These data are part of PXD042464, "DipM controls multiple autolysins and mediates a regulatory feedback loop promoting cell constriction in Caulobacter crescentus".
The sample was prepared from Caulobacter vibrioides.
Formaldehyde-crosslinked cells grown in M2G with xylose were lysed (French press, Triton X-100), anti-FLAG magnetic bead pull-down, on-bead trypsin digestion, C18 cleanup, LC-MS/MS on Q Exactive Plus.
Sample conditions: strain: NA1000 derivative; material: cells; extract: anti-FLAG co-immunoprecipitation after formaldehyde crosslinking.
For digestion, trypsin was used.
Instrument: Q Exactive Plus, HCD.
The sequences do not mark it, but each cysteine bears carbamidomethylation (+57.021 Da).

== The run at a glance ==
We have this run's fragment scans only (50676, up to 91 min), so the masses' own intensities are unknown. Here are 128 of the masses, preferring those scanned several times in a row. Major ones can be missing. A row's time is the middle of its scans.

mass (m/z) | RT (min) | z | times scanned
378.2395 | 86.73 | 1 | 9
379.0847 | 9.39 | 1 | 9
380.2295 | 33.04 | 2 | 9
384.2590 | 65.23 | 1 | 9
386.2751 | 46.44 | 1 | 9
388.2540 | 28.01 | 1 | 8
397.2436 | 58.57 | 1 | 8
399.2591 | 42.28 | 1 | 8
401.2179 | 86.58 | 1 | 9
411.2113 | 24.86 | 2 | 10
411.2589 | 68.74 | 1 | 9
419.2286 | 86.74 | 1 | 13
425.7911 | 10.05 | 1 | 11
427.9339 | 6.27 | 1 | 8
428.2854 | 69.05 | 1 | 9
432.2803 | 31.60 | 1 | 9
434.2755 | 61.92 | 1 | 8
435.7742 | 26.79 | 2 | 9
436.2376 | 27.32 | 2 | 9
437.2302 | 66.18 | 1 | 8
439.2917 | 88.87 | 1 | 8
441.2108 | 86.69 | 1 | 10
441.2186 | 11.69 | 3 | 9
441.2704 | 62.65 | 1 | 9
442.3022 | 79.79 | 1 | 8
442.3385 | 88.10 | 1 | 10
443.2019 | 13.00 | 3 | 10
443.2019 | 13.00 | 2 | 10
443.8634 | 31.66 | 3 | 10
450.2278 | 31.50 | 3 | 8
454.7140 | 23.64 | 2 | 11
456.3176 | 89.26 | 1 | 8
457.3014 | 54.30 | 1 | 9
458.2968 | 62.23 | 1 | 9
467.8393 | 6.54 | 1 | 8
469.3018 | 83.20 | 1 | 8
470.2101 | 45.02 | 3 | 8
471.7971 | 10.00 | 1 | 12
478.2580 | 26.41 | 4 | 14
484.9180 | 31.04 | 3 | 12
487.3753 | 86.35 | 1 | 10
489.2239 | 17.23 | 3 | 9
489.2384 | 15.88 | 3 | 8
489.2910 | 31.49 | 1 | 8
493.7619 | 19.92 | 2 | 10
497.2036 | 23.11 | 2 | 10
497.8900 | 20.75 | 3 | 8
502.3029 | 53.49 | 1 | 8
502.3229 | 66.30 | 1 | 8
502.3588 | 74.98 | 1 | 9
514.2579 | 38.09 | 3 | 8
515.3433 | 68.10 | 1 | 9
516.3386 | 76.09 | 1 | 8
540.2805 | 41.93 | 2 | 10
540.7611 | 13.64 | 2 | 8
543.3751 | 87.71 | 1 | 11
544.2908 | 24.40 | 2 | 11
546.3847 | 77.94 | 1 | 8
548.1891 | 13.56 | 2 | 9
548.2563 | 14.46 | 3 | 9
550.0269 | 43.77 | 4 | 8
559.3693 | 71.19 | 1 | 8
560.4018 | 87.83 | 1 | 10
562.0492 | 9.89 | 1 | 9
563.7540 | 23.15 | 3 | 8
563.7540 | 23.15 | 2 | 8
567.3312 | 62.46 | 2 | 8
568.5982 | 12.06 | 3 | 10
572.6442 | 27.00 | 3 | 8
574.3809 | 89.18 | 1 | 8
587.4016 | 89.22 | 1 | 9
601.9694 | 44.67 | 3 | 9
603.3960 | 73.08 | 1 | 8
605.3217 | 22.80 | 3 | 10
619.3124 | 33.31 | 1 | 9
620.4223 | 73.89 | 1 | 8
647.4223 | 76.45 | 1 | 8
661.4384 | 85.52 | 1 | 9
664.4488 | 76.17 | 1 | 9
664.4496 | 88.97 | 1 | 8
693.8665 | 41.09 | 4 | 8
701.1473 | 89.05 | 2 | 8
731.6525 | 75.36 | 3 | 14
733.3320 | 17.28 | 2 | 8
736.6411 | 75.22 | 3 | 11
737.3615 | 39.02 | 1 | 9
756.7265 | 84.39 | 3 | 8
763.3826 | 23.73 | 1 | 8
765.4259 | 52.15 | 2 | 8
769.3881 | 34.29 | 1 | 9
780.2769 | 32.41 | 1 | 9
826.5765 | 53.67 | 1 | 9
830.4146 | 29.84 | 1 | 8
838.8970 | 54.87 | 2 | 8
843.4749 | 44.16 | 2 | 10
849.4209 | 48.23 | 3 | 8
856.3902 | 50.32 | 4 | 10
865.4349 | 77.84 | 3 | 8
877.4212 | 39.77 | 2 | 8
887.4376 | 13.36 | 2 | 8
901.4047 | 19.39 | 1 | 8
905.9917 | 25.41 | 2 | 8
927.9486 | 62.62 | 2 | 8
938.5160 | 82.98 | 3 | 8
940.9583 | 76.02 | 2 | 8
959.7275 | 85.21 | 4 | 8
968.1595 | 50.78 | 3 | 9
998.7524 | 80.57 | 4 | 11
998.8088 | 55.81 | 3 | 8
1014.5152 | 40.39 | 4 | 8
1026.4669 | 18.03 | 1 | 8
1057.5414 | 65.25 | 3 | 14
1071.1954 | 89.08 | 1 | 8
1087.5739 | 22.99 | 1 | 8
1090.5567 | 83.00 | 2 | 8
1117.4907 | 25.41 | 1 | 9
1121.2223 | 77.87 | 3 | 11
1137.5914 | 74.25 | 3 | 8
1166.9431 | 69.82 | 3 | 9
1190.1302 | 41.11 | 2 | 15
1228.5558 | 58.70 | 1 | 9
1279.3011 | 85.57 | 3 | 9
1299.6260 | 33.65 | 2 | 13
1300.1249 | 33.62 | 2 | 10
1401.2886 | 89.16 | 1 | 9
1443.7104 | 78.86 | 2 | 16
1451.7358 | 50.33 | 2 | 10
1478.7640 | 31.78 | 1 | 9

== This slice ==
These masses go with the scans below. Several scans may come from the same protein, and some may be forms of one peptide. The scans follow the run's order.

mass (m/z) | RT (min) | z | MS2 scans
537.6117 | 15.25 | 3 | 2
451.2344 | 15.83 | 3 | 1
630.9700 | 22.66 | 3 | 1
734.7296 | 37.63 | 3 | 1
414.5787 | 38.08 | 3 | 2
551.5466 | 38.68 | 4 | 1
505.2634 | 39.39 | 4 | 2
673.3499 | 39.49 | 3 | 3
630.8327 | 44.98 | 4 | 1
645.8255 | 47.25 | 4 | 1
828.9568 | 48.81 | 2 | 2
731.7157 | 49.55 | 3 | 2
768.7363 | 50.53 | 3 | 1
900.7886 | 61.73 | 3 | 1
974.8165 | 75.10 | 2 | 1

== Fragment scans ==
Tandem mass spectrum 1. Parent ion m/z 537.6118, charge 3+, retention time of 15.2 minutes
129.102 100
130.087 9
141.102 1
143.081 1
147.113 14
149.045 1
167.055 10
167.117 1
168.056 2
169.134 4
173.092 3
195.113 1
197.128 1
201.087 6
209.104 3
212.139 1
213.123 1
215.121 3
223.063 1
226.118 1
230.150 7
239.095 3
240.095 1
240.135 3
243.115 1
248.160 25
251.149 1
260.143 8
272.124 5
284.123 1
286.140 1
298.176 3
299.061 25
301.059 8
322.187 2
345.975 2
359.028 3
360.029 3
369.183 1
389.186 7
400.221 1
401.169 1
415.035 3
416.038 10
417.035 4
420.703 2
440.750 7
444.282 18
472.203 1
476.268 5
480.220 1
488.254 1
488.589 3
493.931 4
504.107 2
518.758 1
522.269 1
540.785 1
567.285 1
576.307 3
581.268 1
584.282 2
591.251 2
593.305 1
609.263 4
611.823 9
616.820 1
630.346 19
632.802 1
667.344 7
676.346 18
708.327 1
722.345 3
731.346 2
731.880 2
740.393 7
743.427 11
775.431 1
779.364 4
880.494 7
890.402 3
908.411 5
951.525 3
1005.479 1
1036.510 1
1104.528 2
Ions assigned:
| m/z | ion |
|---|---|
| 129.102 | y1-H2O |
| 130.087 | y1-NH3 |
| 143.081 | int. AA |
| 147.113 | y1 |
| 169.134 | int. PV-CO |
| 173.092 | int. EA-CO |
| 197.128 | int. PV |
| 201.087 | int. EA |
| 209.104 | int. AH |
| 230.150 | y2-H2O |
| 243.115 | b2-NH3 |
| 248.160 | y2 |
| 251.149 | int. HL |
| 260.143 | b2 |
| 272.124 | int. EAA |
| 284.123 | int. GEP |
| 298.176 | int. PVT |
| 322.187 | int. AHL |
| 389.186 | b3 |
| 400.221 | int. KEAA |
| 401.169 | int. EAAE |
| 440.750 | y8²⁺ |
| 444.282 | y4 |
| 476.268 | y9²⁺ |
| 493.931 | y14³⁺ |
| 540.785 | y10²⁺ |
| 576.307 | y11²⁺ |
| 584.282 | b11²⁺ |
| 611.823 | y12²⁺ |
| 630.346 | y6 |
| 632.802 | b12²⁺ |
| 667.344 | y13-H2O²⁺ |
| 676.346 | y13²⁺ |
| 731.346 | b7 |
| 731.880 | y14-NH3²⁺ |
| 740.393 | y14²⁺ |
| 743.427 | y7 |
| 880.494 | y8 |
| 951.525 | y9 |
First choice: MKEAAEAHLGEPVTK (99%)
From: Chaperone protein DnaK (dnaK, P20442)

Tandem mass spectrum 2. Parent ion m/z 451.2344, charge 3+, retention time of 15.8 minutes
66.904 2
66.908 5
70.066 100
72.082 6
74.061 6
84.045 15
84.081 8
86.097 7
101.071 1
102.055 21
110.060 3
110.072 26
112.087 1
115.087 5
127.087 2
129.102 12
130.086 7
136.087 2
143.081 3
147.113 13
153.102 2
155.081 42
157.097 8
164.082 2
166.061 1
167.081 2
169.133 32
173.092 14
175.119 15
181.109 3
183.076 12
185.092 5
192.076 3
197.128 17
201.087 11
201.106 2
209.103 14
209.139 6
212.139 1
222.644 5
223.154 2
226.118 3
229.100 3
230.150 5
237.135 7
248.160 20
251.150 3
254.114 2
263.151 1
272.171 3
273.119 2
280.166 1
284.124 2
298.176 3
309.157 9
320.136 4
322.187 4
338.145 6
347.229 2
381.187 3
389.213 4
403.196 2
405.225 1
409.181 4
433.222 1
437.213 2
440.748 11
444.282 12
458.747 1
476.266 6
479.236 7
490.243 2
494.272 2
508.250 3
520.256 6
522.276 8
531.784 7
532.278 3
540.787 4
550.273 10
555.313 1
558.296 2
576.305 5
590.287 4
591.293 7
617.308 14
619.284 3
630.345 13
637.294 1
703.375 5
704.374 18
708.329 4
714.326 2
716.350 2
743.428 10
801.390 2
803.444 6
Relative to scan 1, the neutral mass is about 259.13 Da lighter. Shared peaks include scan 1's y2, y4, y6, y7, y8²⁺, y9²⁺, y10²⁺ and y11²⁺.
Ions assigned:
| m/z | ion |
|---|---|
| 70.066 | imm(P) |
| 72.082 | imm(V) |
| 74.061 | y1²⁺ |
| 84.045 | imm(E-H2O) |
| 84.081 | imm(K-NH3) |
| 86.097 | imm(L/I) |
| 102.055 | a1 |
| 110.072 | imm(H) |
| 115.087 | int. AA-CO |
| 129.102 | y1-H2O |
| 130.086 | y1-NH3 |
| 143.081 | int. AA |
| 147.113 | y1 |
| 169.133 | int. PV-CO |
| 173.092 | a2 |
| 181.109 | int. AH-CO |
| 183.076 | b2-H2O |
| 197.128 | int. PV |
| 201.087 | b2 |
| 209.103 | int. AH |
| 222.644 | y4²⁺ |
| 223.154 | int. HL-CO |
| 230.150 | y2-H2O |
| 248.160 | y2 |
| 251.150 | int. HL |
| 254.114 | b3-H2O |
| 280.166 | int. PVT-H2O |
| 284.124 | int. GEP |
| 298.176 | int. PVT |
| 320.136 | int. EAH-H2O |
| 322.187 | int. AHL |
| 338.145 | int. EAH |
| 347.229 | y3 |
| 409.181 | int. AEAH |
| 437.213 | int. HLGE |
| 440.748 | y8²⁺ |
| 444.282 | y4 |
| 476.266 | y9²⁺ |
| 531.784 | y10-H2O²⁺ |
| 532.278 | y10-NH3²⁺ |
| 540.787 | y10²⁺ |
| 555.313 | y5-H2O |
| 576.305 | y11²⁺ |
| 630.345 | y6 |
| 743.428 | y7 |
First choice: EAAEAHLGEPVTK (99%)
From: Chaperone protein DnaK (dnaK, P20442)
Further peaks fit a co-eluting peptide: HVGAGGAPSPMVDR, charge 3, m/z 450.89; its peaks: y1 175.119, b2 237.135, y3 389.213, b6 479.236, y4 520.256, b7 550.273, y5 617.308, y7 801.390

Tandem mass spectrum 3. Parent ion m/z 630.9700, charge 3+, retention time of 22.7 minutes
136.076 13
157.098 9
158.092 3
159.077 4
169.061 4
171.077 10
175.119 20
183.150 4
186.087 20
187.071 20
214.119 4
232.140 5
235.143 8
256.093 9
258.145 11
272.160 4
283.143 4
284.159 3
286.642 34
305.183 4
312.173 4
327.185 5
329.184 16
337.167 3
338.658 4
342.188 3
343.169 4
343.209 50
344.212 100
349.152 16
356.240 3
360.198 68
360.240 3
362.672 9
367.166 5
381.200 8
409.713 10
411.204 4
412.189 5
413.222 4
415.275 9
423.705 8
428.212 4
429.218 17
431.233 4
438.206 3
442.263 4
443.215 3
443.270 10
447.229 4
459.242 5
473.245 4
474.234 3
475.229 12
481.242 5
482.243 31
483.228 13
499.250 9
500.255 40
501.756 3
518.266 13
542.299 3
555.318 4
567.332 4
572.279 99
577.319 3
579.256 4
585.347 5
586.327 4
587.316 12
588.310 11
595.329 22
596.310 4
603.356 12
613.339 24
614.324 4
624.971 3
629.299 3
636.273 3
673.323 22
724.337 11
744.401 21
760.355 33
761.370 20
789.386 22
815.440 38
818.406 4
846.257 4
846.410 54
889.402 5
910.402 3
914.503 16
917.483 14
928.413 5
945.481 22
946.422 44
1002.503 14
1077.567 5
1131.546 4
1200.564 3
Ions assigned:
| m/z | ion |
|---|---|
| 136.076 | imm(Y) |
| 158.092 | y1-NH3 |
| 175.119 | y1 |
| 214.119 | int. GVG |
| 232.140 | y2 |
| 286.642 | y6²⁺ |
| 337.167 | y7²⁺ |
| 338.658 | b6²⁺ |
| 342.188 | y4-H2O |
| 343.169 | y4-NH3 |
| 360.198 | y4 |
| 423.705 | b8²⁺ |
| 473.245 | b9²⁺ |
| 475.229 | y5 |
| 501.756 | b10²⁺ |
| 572.279 | y6 |
| 579.256 | b5 |
| 624.971 | p-H2O³⁺ |
| 673.323 | y7 |
| 760.355 | y8 |
| 789.386 | b7 |
| 846.410 | b8 |
| 889.402 | y9 |
| 917.483 | a9 |
| 928.413 | y10-H2O |
| 945.481 | b9 |
| 946.422 | y10 |
| 1002.503 | b10 |
| 1131.546 | b11 |
| 1200.564 | b12-H2O |
First choice: GYRDSPLGVGESTPDGAGR (99%)
From: General stress protein 17O (CCNA_00990, A0A0H3C729)
Further peaks fit a co-eluting peptide: GQYVAGVVEGGAR, charge 2, m/z 631.83; its peaks: b2 186.087, b3 349.152, y6 588.310, y8 744.401, y9 815.440, y10 914.503, y11 1077.567

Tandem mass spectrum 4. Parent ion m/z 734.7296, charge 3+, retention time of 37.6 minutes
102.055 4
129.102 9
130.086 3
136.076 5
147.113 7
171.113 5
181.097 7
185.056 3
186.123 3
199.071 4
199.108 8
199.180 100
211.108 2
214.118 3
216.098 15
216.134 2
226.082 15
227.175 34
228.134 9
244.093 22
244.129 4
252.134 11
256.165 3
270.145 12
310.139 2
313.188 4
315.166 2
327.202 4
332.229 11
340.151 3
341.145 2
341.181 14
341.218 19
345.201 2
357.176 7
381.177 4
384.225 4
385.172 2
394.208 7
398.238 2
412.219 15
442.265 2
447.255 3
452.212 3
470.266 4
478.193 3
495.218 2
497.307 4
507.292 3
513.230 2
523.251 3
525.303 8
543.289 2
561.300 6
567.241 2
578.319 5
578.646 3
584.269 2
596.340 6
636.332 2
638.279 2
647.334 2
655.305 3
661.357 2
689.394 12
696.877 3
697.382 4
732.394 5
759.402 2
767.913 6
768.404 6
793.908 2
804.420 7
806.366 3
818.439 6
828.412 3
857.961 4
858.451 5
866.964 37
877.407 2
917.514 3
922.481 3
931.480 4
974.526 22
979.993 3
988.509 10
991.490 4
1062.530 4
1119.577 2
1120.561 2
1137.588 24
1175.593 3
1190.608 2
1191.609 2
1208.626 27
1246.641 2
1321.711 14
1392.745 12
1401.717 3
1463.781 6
Ions assigned:
| m/z | ion |
|---|---|
| 102.055 | imm(E) |
| 129.102 | y1-H2O |
| 130.086 | y1-NH3 |
| 136.076 | imm(Y) |
| 147.113 | y1 |
| 171.113 | int. GL |
| 181.097 | int. PT-H2O |
| 186.123 | int. GK |
| 199.108 | int. PT |
| 199.180 | a2 |
| 214.118 | int. AAA |
| 216.098 | int. NE-CO |
| 216.134 | int. DK-CO |
| 226.082 | int. NE-H2O |
| 227.175 | b2 |
| 228.134 | int. IN |
| 244.093 | int. NE |
| 244.129 | int. DK |
| 252.134 | int. PTA-H2O |
| 256.165 | int. AAL |
| 270.145 | int. PTA |
| 315.166 | int. TAAA |
| 327.202 | int. AAAL |
| 332.229 | y3 |
| 341.145 | int. NEP |
| 341.181 | int. PTAA |
| 341.218 | b3 |
| 345.201 | y6²⁺ |
| 357.176 | int. INE |
| 412.219 | int. PTAAA |
| 442.265 | a4 |
| 447.255 | y4 |
| 470.266 | b4 |
| 525.303 | int. PTAAAL |
| 543.289 | y5-H2O |
| 561.300 | y5 |
| 661.357 | y12²⁺ |
| 689.394 | y6 |
| 696.877 | y13²⁺ |
| 697.382 | y13²⁺ M+1 |
| 732.394 | y14²⁺ |
| 759.402 | y15-NH3²⁺ |
| 767.913 | y15²⁺ |
| 804.420 | y7 |
| 818.439 | y16²⁺ |
| 857.961 | y17-H2O²⁺ |
| 858.451 | y17-NH3²⁺ |
| 866.964 | y17²⁺ |
| 922.481 | y18-H2O²⁺ |
| 931.480 | y18²⁺ |
| 974.526 | y9 |
| 979.993 | y19-NH3²⁺ |
| 988.509 | y19²⁺ |
| 1119.577 | y10-H2O |
| 1120.561 | y10-NH3 |
| 1137.588 | y10 |
| 1190.608 | y11-H2O |
| 1191.609 | y11-NH3 |
| 1208.626 | y11 |
| 1321.711 | y12 |
| 1392.745 | y13 |
| 1463.781 | y14 |
First choice: IINEPTAAALAYGLDKNDGKK (99%)
From: Chaperone protein DnaK (dnaK, P20442)

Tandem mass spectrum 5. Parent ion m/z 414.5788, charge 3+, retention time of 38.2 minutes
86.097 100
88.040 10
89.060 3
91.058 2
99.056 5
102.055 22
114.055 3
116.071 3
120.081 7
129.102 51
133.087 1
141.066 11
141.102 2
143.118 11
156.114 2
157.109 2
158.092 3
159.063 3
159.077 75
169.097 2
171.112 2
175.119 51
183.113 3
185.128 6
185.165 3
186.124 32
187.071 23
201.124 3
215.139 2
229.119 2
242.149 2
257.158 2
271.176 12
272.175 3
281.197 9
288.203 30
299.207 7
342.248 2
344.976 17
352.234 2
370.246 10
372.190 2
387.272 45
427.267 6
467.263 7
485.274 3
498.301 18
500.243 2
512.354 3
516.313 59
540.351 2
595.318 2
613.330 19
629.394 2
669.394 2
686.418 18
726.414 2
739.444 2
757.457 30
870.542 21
Ions assigned:
| m/z | ion |
|---|---|
| 86.097 | imm(L/I) |
| 88.040 | a1 |
| 102.055 | imm(E) |
| 143.118 | int. GL-CO |
| 157.109 | y1-H2O |
| 158.092 | y1-NH3 |
| 159.077 | a2 |
| 171.112 | int. GL |
| 175.119 | y1 |
| 185.128 | int. IA |
| 186.124 | int. GK |
| 187.071 | b2 |
| 201.124 | int. EV-CO |
| 229.119 | int. EV |
| 242.149 | int. IAG |
| 257.158 | int. AGK |
| 271.176 | y2-NH3 |
| 288.203 | y2 |
| 299.207 | int. GKI |
| 370.246 | y3-NH3 |
| 372.190 | b4 |
| 387.272 | y3 |
| 467.263 | b5-H2O |
| 485.274 | b5 |
| 498.301 | y4-H2O |
| 516.313 | y4 |
| 595.318 | b7-H2O |
| 613.330 | b7 |
| 629.394 | y5 |
| 669.394 | y6-NH3 |
| 686.418 | y6 |
| 726.414 | b8 |
| 739.444 | y7-H2O |
| 757.457 | y7 |
| 870.542 | y8 |
First choice: DAGKIAGLEVLR (99%)
From: Chaperone protein DnaK (dnaK, P20442)

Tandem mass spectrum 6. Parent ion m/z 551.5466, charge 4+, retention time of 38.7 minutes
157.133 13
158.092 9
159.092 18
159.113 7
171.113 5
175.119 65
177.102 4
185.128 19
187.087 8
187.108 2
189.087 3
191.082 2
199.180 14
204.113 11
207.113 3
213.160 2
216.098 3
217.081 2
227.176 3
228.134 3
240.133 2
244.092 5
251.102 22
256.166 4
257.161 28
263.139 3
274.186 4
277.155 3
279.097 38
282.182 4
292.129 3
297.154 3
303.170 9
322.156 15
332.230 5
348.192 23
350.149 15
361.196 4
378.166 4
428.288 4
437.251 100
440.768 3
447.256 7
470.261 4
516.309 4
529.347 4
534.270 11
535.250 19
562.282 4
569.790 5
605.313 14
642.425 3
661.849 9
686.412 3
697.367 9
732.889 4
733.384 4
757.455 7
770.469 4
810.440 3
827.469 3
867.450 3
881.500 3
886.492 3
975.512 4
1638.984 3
Relative to scan 4, the neutral mass is about 0.99 Da heavier. The peaks in common include that scan's b2, b4, y3 and y4. Moved by the same mass, divided by the ion's charge: scan 4's y5 to 562.282, y9 to 975.512, y12²⁺ to 661.849, y13²⁺ to 697.367, y14²⁺ to 732.889.
Ions assigned:
| m/z | ion |
|---|---|
| 199.180 | a2 |
| 227.176 | b2 |
| 332.230 | y3 |
| 447.256 | y4 |
| 470.261 | b4 |
| 562.282 | y5 |
| 569.790 | y10²⁺ |
| 605.313 | y11²⁺ |
| 661.849 | y12²⁺ |
| 697.367 | y13²⁺ |
| 732.889 | y14²⁺ |
| 733.384 | y14²⁺ M+1 |
| 810.440 | b8 |
| 867.450 | y17²⁺ |
| 975.512 | y9 |
First choice: IINEPTAAALAYGLDKN[Deamidated]DGKK (90%)
From: Chaperone protein DnaK (dnaK, P20442)

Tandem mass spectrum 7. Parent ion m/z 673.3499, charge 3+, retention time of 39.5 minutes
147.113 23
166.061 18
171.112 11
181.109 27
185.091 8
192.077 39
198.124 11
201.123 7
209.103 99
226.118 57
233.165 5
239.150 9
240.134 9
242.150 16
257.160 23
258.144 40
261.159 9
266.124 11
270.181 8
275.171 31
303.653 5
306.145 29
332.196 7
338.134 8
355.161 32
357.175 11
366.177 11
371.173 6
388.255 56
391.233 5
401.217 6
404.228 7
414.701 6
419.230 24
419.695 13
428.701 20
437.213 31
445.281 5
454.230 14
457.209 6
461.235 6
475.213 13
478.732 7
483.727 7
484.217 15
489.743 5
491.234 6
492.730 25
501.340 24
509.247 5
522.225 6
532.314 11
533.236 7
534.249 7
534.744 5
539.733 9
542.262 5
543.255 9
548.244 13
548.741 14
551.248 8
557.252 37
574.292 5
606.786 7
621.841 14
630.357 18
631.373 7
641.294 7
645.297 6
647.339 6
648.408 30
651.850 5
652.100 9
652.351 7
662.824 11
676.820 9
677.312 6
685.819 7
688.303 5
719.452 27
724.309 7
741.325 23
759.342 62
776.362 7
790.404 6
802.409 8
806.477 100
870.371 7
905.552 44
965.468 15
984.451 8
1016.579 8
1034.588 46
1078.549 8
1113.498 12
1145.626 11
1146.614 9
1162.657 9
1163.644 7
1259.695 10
Ions assigned:
| m/z | ion |
|---|---|
| 147.113 | y1 |
| 181.109 | a2 |
| 185.091 | int. SP |
| 198.124 | int. PQ-CO |
| 209.103 | b2 |
| 226.118 | int. PQ |
| 233.165 | int. FI-CO |
| 242.150 | int. LQ |
| 257.160 | y2-H2O |
| 258.144 | y2-NH3 |
| 261.159 | int. FI |
| 266.124 | b3 |
| 275.171 | y2 |
| 306.145 | int. SAF |
| 332.196 | int. AFI |
| 355.161 | int. PQE |
| 357.175 | int. QEV |
| 371.173 | b7-H2O²⁺ |
| 388.255 | y3 |
| 419.230 | int. SAFI |
| 419.695 | b8-H2O²⁺ |
| 428.701 | b8²⁺ |
| 445.281 | int. AFIL |
| 454.230 | int. PQEV |
| 483.727 | b9-H2O²⁺ |
| 484.217 | b9-NH3²⁺ |
| 491.234 | b5-H2O |
| 492.730 | b9²⁺ |
| 501.340 | y4 |
| 509.247 | b5 |
| 548.244 | b10-H2O²⁺ |
| 548.741 | b10-NH3²⁺ |
| 557.252 | b10²⁺ |
| 606.786 | b11²⁺ |
| 621.841 | y11-NH3²⁺ |
| 630.357 | y11²⁺ |
| 641.294 | b12-H2O²⁺ |
| 648.408 | y5 |
| 676.820 | b13-H2O²⁺ |
| 677.312 | b13-NH3²⁺ |
| 685.819 | b13²⁺ |
| 719.452 | y6 |
| 741.325 | b7-H2O |
| 759.342 | b7 |
| 806.477 | y7 |
| 905.552 | y8 |
| 984.451 | b9 |
| 1016.579 | y9-H2O |
| 1034.588 | y9 |
| 1113.498 | b10 |
| 1145.626 | y10-NH3 |
| 1162.657 | y10 |
| 1259.695 | y11 |
First choice: AHGKDYSPQEVSAFILQK (99%)
From: Chaperone protein DnaK (dnaK, P20442)

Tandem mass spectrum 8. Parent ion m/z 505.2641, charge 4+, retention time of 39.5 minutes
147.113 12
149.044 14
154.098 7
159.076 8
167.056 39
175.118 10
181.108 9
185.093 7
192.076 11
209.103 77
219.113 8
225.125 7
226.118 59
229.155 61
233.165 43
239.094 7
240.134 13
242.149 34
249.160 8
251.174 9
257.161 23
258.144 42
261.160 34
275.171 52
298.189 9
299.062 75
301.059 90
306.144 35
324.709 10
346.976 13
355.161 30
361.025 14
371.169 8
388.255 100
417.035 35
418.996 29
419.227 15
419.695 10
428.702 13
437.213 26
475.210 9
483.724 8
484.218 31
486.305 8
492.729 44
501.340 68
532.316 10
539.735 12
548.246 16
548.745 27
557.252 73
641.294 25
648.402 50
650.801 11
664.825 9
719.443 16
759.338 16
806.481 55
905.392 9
The same neutral mass as scan 7, in a different charge state and at about the same time. Shared peaks include scan 7's b10²⁺, y1, y2, y3, y4, y5, y6 and y7.
Ions assigned:
| m/z | ion |
|---|---|
| 147.113 | y1 |
| 159.076 | int. SA |
| 181.108 | a2 |
| 185.093 | int. SP |
| 209.103 | b2 |
| 219.113 | int. AF |
| 226.118 | int. PQ |
| 233.165 | int. FI-CO |
| 242.149 | int. LQ |
| 251.174 | y4²⁺ |
| 257.161 | y2-H2O |
| 258.144 | y2-NH3 |
| 261.160 | int. FI |
| 275.171 | y2 |
| 306.144 | int. SAF |
| 324.709 | y5²⁺ |
| 355.161 | int. PQE |
| 371.169 | b7-H2O²⁺ |
| 388.255 | y3 |
| 419.227 | int. SAFI |
| 419.695 | b8-H2O²⁺ |
| 428.702 | b8²⁺ |
| 483.724 | b9-H2O²⁺ |
| 484.218 | b9-NH3²⁺ |
| 492.729 | b9²⁺ |
| 501.340 | y4 |
| 548.246 | b10-H2O²⁺ |
| 548.745 | b10-NH3²⁺ |
| 557.252 | b10²⁺ |
| 641.294 | b12-H2O²⁺ |
| 648.402 | y5 |
| 719.443 | y6 |
| 759.338 | b7 |
| 806.481 | y7 |
First choice: AHGKDYSPQEVSAFILQK (99%)
From: Chaperone protein DnaK (dnaK, P20442)

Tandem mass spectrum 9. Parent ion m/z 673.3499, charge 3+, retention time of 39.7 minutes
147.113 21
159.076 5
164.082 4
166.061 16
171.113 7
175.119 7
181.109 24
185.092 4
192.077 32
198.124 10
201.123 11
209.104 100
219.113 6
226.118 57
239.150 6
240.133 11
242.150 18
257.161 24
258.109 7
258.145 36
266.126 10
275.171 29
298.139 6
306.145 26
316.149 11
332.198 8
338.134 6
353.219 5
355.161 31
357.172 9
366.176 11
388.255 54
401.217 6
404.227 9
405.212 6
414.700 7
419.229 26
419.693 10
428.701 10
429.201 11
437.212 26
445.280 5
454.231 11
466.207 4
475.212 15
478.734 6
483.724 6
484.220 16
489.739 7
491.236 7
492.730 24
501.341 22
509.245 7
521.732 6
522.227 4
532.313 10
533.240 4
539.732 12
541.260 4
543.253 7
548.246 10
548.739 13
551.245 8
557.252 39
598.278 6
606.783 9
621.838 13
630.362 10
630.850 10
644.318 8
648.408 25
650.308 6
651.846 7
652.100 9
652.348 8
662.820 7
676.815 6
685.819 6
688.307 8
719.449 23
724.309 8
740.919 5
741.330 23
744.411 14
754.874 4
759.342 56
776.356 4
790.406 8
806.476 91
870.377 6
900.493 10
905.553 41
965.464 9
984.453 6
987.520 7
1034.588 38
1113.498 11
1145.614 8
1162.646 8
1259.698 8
Same precursor as scan 7 and at about the same time. Shared peaks include that scan's y4, y5, y6, y7, y8, y9, y10 and y11.
Ions assigned:
| m/z | ion |
|---|---|
| 147.113 | y1 |
| 159.076 | int. SA |
| 181.109 | a2 |
| 185.092 | int. SP |
| 198.124 | int. PQ-CO |
| 209.104 | b2 |
| 219.113 | int. AF |
| 226.118 | int. PQ |
| 242.150 | int. LQ |
| 257.161 | y2-H2O |
| 258.109 | int. QE |
| 258.145 | y2-NH3 |
| 266.126 | b3 |
| 275.171 | y2 |
| 298.139 | int. EVS-H2O |
| 306.145 | int. SAF |
| 316.149 | int. EVS |
| 332.198 | int. AFI |
| 355.161 | int. PQE |
| 388.255 | y3 |
| 405.212 | int. VSAF |
| 419.229 | int. SAFI |
| 419.693 | b8-H2O²⁺ |
| 428.701 | b8²⁺ |
| 445.280 | int. AFIL |
| 454.231 | int. PQEV |
| 483.724 | b9-H2O²⁺ |
| 484.220 | b9-NH3²⁺ |
| 491.236 | b5-H2O |
| 492.730 | b9²⁺ |
| 501.341 | y4 |
| 509.245 | b5 |
| 541.260 | int. PQEVS |
| 548.246 | b10-H2O²⁺ |
| 548.739 | b10-NH3²⁺ |
| 557.252 | b10²⁺ |
| 598.278 | b11-NH3²⁺ |
| 606.783 | b11²⁺ |
| 621.838 | y11-NH3²⁺ |
| 648.408 | y5 |
| 650.308 | b12²⁺ |
| 676.815 | b13-H2O²⁺ |
| 685.819 | b13²⁺ |
| 719.449 | y6 |
| 741.330 | b7-H2O |
| 759.342 | b7 |
| 806.476 | y7 |
| 905.553 | y8 |
| 984.453 | b9 |
| 1034.588 | y9 |
| 1113.498 | b10 |
| 1145.614 | y10-NH3 |
| 1162.646 | y10 |
| 1259.698 | y11 |
First choice: AHGKDYSPQEVSAFILQK (99%)
From: Chaperone protein DnaK (dnaK, P20442)

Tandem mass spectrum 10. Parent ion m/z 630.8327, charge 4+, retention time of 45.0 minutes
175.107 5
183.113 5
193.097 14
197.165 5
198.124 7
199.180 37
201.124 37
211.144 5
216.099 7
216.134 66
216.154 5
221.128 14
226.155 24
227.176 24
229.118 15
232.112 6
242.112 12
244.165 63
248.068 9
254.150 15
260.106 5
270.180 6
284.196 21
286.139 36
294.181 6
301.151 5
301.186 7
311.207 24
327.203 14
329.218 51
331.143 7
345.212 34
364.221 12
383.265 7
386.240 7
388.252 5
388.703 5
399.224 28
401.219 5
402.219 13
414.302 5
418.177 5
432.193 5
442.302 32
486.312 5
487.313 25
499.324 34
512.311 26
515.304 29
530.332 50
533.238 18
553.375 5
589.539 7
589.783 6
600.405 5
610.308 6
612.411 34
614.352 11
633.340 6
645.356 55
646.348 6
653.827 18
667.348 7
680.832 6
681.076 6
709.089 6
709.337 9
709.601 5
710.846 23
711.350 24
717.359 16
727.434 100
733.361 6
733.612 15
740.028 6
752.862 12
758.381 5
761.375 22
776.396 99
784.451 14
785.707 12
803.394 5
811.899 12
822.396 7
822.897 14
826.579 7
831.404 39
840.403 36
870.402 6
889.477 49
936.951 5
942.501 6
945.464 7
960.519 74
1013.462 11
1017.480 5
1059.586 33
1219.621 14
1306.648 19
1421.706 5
Ions assigned:
| m/z | ion |
|---|---|
| 198.124 | b2-H2O |
| 199.180 | int. II-CO |
| 201.124 | int. ID-CO |
| 216.099 | int. TN |
| 216.134 | b2 |
| 226.155 | y2-H2O |
| 227.176 | int. II |
| 229.118 | int. ID |
| 232.112 | int. CV-CO |
| 244.165 | y2 |
| 248.068 | int. SC |
| 260.106 | int. CV |
| 284.196 | int. IIG |
| 286.139 | int. GID |
| 301.151 | int. DGK |
| 311.207 | b3-H2O |
| 327.203 | y3-H2O |
| 329.218 | b3 |
| 331.143 | int. CVA |
| 345.212 | y3 |
| 364.221 | b7²⁺ |
| 388.703 | y7²⁺ |
| 399.224 | int. IGID |
| 418.177 | int. SCVA |
| 432.193 | int. MDGK |
| 442.302 | b4 |
| 499.324 | b5 |
| 530.332 | y5 |
| 610.308 | y11²⁺ |
| 612.411 | b6 |
| 645.356 | y6 |
| 653.827 | y12²⁺ |
| 710.846 | y13²⁺ |
| 711.350 | y13²⁺ M+1 |
| 727.434 | b7 |
| 752.862 | y14-NH3²⁺ |
| 758.381 | y7-H2O |
| 761.375 | y14²⁺ |
| 776.396 | y7 |
| 811.899 | y15²⁺ |
| 831.404 | y16-H2O²⁺ |
| 840.403 | y16²⁺ |
| 889.477 | y8 |
| 942.501 | y9-H2O |
| 945.464 | y18-H2O²⁺ |
| 960.519 | y9 |
| 1059.586 | y10 |
| 1219.621 | y11 |
| 1306.648 | y12 |
First choice: SKIIGIDLGTTNSCVAIMDGKTPK at M+1 (90%)
From: Chaperone protein DnaK (dnaK, P20442)

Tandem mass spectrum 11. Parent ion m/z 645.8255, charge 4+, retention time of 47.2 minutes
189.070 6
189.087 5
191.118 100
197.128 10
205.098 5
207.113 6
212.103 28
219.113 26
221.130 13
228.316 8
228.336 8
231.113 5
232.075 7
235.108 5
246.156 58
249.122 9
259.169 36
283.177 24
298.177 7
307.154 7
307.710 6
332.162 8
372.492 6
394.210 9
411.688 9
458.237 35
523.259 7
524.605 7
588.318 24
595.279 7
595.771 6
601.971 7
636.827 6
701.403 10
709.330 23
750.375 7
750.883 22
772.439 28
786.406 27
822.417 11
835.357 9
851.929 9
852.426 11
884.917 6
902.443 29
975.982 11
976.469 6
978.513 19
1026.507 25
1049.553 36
Ions assigned:
| m/z | ion |
|---|---|
| 191.118 | a2 |
| 197.128 | int. PV |
| 205.098 | int. FG |
| 212.103 | int. GGP |
| 219.113 | b2 |
| 221.130 | int. TF-CO |
| 231.113 | int. TF-H2O |
| 246.156 | y2 |
| 249.122 | int. TF |
| 298.177 | int. PVT |
| 458.237 | y4 |
| 524.605 | y16³⁺ |
| 601.971 | y18³⁺ |
| 709.330 | y6 |
| 750.883 | y15²⁺ |
| 786.406 | y16²⁺ |
| 822.417 | y7 |
| 851.929 | y17²⁺ |
| 852.426 | y17²⁺ M+1 |
| 902.443 | y18²⁺ |
| 975.982 | y19²⁺ |
| 978.513 | y9 |
| 1026.507 | y20²⁺ |
| 1049.553 | y10 |
First choice: AFGGPVTFTMAGSGHIAGVINHPDAR (99%)
From: Poly(3-hydroxyalkanoate) polymerase (CCNA_01444, A0A0H3C9D4)

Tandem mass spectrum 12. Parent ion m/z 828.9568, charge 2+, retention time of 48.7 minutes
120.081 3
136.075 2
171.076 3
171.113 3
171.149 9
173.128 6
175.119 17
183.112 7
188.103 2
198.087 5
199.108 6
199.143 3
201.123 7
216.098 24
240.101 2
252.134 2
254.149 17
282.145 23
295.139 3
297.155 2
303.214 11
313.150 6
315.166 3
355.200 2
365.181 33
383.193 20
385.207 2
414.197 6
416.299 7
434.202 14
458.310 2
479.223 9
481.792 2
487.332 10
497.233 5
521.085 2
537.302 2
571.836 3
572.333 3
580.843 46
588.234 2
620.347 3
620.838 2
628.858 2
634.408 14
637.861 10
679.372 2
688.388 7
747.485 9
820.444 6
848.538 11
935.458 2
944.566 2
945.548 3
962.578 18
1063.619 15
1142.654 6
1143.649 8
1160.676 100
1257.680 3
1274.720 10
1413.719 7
Ions assigned:
| m/z | ion |
|---|---|
| 120.081 | imm(F) |
| 171.113 | int. AV |
| 173.128 | int. VT-CO |
| 175.119 | y1 |
| 183.112 | int. VT-H2O |
| 188.103 | int. TN-CO |
| 198.087 | int. TN-H2O |
| 199.108 | int. PT |
| 201.123 | int. VT |
| 216.098 | int. TN |
| 254.149 | a3 |
| 282.145 | b3 |
| 295.139 | int. TNP-H2O |
| 297.155 | int. VTN-H2O |
| 303.214 | y2 |
| 313.150 | int. TNP |
| 315.166 | int. VTN |
| 355.200 | a4 |
| 365.181 | b4-H2O |
| 383.193 | b4 |
| 414.197 | int. TNPT |
| 416.299 | y3 |
| 479.223 | b5-H2O |
| 481.792 | y8²⁺ |
| 487.332 | y4 |
| 497.233 | b5 |
| 571.836 | y10-H2O²⁺ |
| 572.333 | y10-NH3²⁺ |
| 580.843 | y10²⁺ |
| 628.858 | y11-H2O²⁺ |
| 634.408 | y5 |
| 637.861 | y11²⁺ |
| 688.388 | y12²⁺ |
| 747.485 | y6 |
| 820.444 | p-NH3²⁺ |
| 848.538 | y7 |
| 944.566 | y8-H2O |
| 945.548 | y8-NH3 |
| 962.578 | y8 |
| 1063.619 | y9 |
| 1142.654 | y10-H2O |
| 1143.649 | y10-NH3 |
| 1160.676 | y10 |
| 1257.680 | y11-NH3 |
| 1274.720 | y11 |
First choice: [Gln->pyro-Glu]-QAVTNPTNTLFAIKR (99%)
From: Chaperone protein DnaK (dnaK, P20442)

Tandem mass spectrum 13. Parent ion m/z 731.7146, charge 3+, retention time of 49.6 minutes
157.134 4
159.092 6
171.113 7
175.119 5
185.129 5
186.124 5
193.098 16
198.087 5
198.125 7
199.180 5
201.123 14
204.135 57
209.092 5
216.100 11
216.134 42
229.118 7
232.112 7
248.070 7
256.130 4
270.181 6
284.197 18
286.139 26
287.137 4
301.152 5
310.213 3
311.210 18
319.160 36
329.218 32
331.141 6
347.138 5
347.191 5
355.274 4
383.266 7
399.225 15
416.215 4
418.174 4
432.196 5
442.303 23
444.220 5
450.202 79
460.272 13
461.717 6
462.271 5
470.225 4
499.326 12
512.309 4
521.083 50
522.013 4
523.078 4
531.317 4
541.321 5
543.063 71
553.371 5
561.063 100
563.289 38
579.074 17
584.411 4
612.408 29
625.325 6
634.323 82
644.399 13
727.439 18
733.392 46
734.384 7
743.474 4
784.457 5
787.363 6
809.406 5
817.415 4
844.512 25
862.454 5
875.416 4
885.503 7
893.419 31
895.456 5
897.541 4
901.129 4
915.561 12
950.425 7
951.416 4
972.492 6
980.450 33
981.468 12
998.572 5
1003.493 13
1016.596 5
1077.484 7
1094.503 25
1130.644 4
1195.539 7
Ions assigned:
| m/z | ion |
|---|---|
| 157.134 | int. AI-CO |
| 171.113 | int. IG |
| 185.129 | int. AI |
| 186.124 | y2-H2O |
| 198.087 | int. TN-H2O |
| 198.125 | b2-H2O |
| 201.123 | int. ID-CO |
| 204.135 | y2 |
| 216.100 | int. TN |
| 216.134 | b2 |
| 229.118 | int. ID |
| 248.070 | int. SC |
| 284.197 | int. IIG |
| 286.139 | int. GID |
| 301.152 | y3-H2O |
| 311.210 | b3-H2O |
| 319.160 | y3 |
| 329.218 | b3 |
| 331.141 | int. CVA |
| 347.138 | int. SCV |
| 399.225 | int. IGID |
| 418.174 | int. SCVA |
| 432.196 | y4-H2O |
| 442.303 | b4 |
| 450.202 | y4 |
| 499.326 | b5 |
| 541.321 | b11-H2O²⁺ |
| 563.289 | y5 |
| 584.411 | a6 |
| 612.408 | b6 |
| 634.323 | y6 |
| 727.439 | b7 |
| 733.392 | y7 |
| 875.416 | y8-H2O |
| 893.419 | y8 |
| 897.541 | b9 |
| 980.450 | y9 |
| 998.572 | b10 |
| 1077.484 | y10-NH3 |
| 1094.503 | y10 |
| 1195.539 | y11 |
First choice: SKIIGIDLGTTNSCVAIMDGK (98%)
From: Chaperone protein DnaK (dnaK, P20442)
Further peaks fit a co-eluting peptide: SEKAAGADGYLNTATVIAIAEK, charge 3, m/z 731.72; its peaks: y3 347.191, b4 416.215, y5 531.317, y6 644.399, b9 787.363, y8 844.512, b10 950.425, y10 1016.596, y11 1130.644

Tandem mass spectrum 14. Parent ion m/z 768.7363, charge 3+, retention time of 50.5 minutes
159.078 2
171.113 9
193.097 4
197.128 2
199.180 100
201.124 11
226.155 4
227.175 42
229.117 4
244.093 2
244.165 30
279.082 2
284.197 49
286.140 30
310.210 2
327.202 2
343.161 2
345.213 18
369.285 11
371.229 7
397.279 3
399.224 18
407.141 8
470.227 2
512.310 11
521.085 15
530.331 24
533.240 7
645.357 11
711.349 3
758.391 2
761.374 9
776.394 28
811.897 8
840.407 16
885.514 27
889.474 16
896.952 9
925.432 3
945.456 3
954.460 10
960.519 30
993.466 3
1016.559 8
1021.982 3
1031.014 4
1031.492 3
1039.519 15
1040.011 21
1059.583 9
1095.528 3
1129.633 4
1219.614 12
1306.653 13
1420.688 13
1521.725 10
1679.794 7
Ions assigned:
| m/z | ion |
|---|---|
| 159.078 | int. GT |
| 171.113 | int. IG |
| 199.180 | a2 |
| 201.124 | int. ID-CO |
| 226.155 | y2-H2O |
| 227.175 | b2 |
| 229.117 | int. ID |
| 244.165 | y2 |
| 284.197 | b3 |
| 286.140 | int. GID |
| 327.202 | y3-H2O |
| 345.213 | y3 |
| 369.285 | a4 |
| 397.279 | b4 |
| 399.224 | int. IGID |
| 512.310 | b5 |
| 530.331 | y5 |
| 645.357 | y6 |
| 758.391 | y7-H2O |
| 761.374 | y14²⁺ |
| 776.394 | y7 |
| 811.897 | y15²⁺ |
| 840.407 | y16²⁺ |
| 889.474 | y8 |
| 896.952 | y17²⁺ |
| 945.456 | y18-H2O²⁺ |
| 954.460 | y18²⁺ |
| 960.519 | y9 |
| 1031.014 | b20²⁺ |
| 1039.519 | y20²⁺ |
| 1040.011 | y20²⁺ M+1 |
| 1059.583 | y10 |
| 1219.614 | y11 |
| 1306.653 | y12 |
| 1420.688 | y13 |
| 1521.725 | y14 |
| 1679.794 | y16 |
First choice: IIGIDLGTTNSCVAIMDGKTPK (99%)
From: Chaperone protein DnaK (dnaK, P20442)

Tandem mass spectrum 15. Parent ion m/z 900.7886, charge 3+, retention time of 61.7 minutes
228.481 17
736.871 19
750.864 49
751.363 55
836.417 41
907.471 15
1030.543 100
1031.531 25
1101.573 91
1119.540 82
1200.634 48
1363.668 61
Ions assigned:
| m/z | ion |
|---|---|
| 750.864 | b14²⁺ |
| 751.363 | b14²⁺ M+1 |
| 907.471 | b9 |
| 1030.543 | y9 |
| 1031.531 | y19-NH3²⁺ |
| 1101.573 | y10 |
| 1119.540 | b11 |
| 1200.634 | y11 |
| 1363.668 | b13 |
First choice: [Gln->pyro-Glu]-QADRPAALTPDPFHVAPALNEVMTR (90%)
From: Poly(3-hydroxyalkanoate) polymerase (CCNA_01444, A0A0H3C9D4)

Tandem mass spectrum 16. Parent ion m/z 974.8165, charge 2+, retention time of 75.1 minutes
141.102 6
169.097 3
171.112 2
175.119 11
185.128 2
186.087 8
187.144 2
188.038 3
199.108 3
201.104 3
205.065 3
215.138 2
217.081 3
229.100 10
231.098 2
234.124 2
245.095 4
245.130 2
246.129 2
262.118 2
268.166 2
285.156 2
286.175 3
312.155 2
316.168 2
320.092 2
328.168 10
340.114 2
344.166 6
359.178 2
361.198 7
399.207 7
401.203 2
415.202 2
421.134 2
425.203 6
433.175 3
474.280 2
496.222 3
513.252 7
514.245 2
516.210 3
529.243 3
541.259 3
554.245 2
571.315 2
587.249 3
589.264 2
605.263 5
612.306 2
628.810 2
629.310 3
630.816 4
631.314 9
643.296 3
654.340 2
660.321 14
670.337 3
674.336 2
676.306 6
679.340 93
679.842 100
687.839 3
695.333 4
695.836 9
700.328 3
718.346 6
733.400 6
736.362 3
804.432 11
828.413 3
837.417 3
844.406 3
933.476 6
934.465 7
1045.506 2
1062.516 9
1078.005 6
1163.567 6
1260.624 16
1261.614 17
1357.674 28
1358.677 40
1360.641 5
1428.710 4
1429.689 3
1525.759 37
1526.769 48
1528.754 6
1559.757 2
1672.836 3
Ions assigned: none
First choice: no reliable match
Some peaks fit a peptide that may have been co-isolated: GM[Oxidation]DTLALPM[Oxidation]VANFPAPPTEEASTAIWR, charge 3, m/z 973.47; its peaks: y1 175.119, b2 205.065, b3 320.092, y2 361.198, y3 474.280, b6 605.263, b7 718.346, y6 733.400, y7 804.432, y8 933.476, y9 1062.516, y10 1163.567, y11 1260.624, y12 1357.674, y13 1428.710, y14 1525.759, y15 1672.836

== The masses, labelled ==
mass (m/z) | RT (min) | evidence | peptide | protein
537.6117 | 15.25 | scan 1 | MKEAAEAHLGEPVTK | dnaK
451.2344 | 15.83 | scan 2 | EAAEAHLGEPVTK | dnaK
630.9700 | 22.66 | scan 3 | GYRDSPLGVGESTPDGAGR | General stress protein 17O (A0A0H3C729)
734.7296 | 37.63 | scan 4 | IINEPTAAALAYGLDKNDGKK | dnaK
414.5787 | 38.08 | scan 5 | DAGKIAGLEVLR | dnaK
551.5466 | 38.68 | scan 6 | IINEPTAAALAYGLDKN[Deamidated]DGKK | dnaK
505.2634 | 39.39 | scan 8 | AHGKDYSPQEVSAFILQK | dnaK
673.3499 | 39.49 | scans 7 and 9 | AHGKDYSPQEVSAFILQK | dnaK
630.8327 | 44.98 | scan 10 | SKIIGIDLGTTNSCVAIMDGKTPK at M+1 | dnaK
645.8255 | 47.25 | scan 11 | AFGGPVTFTMAGSGHIAGVINHPDAR | Poly(3-hydroxyalkanoate) polymerase (A0A0H3C9D4)
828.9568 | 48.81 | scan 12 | [Gln->pyro-Glu]-QAVTNPTNTLFAIKR | dnaK
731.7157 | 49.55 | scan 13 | SKIIGIDLGTTNSCVAIMDGK | dnaK
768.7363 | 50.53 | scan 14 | IIGIDLGTTNSCVAIMDGKTPK | dnaK
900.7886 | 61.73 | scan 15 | [Gln->pyro-Glu]-QADRPAALTPDPFHVAPALNEVMTR | Poly(3-hydroxyalkanoate) polymerase (A0A0H3C9D4)
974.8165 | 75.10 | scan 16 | unknown | -

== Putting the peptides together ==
- Scans 1, 2, 4, 5, 6, 7, 8, 9, 10, 12, 13 and 14: 9 peptides of Chaperone protein DnaK (dnaK, P20442). These scans cover residues 2-25, 57-71, 105-137 and 156-188 of its 631 residues.
- Scans 11 and 15: 2 peptides of Poly(3-hydroxyalkanoate) polymerase (CCNA_01444, A0A0H3C9D4). These scans cover residues 112-136 and 576-601 of its 672 residues.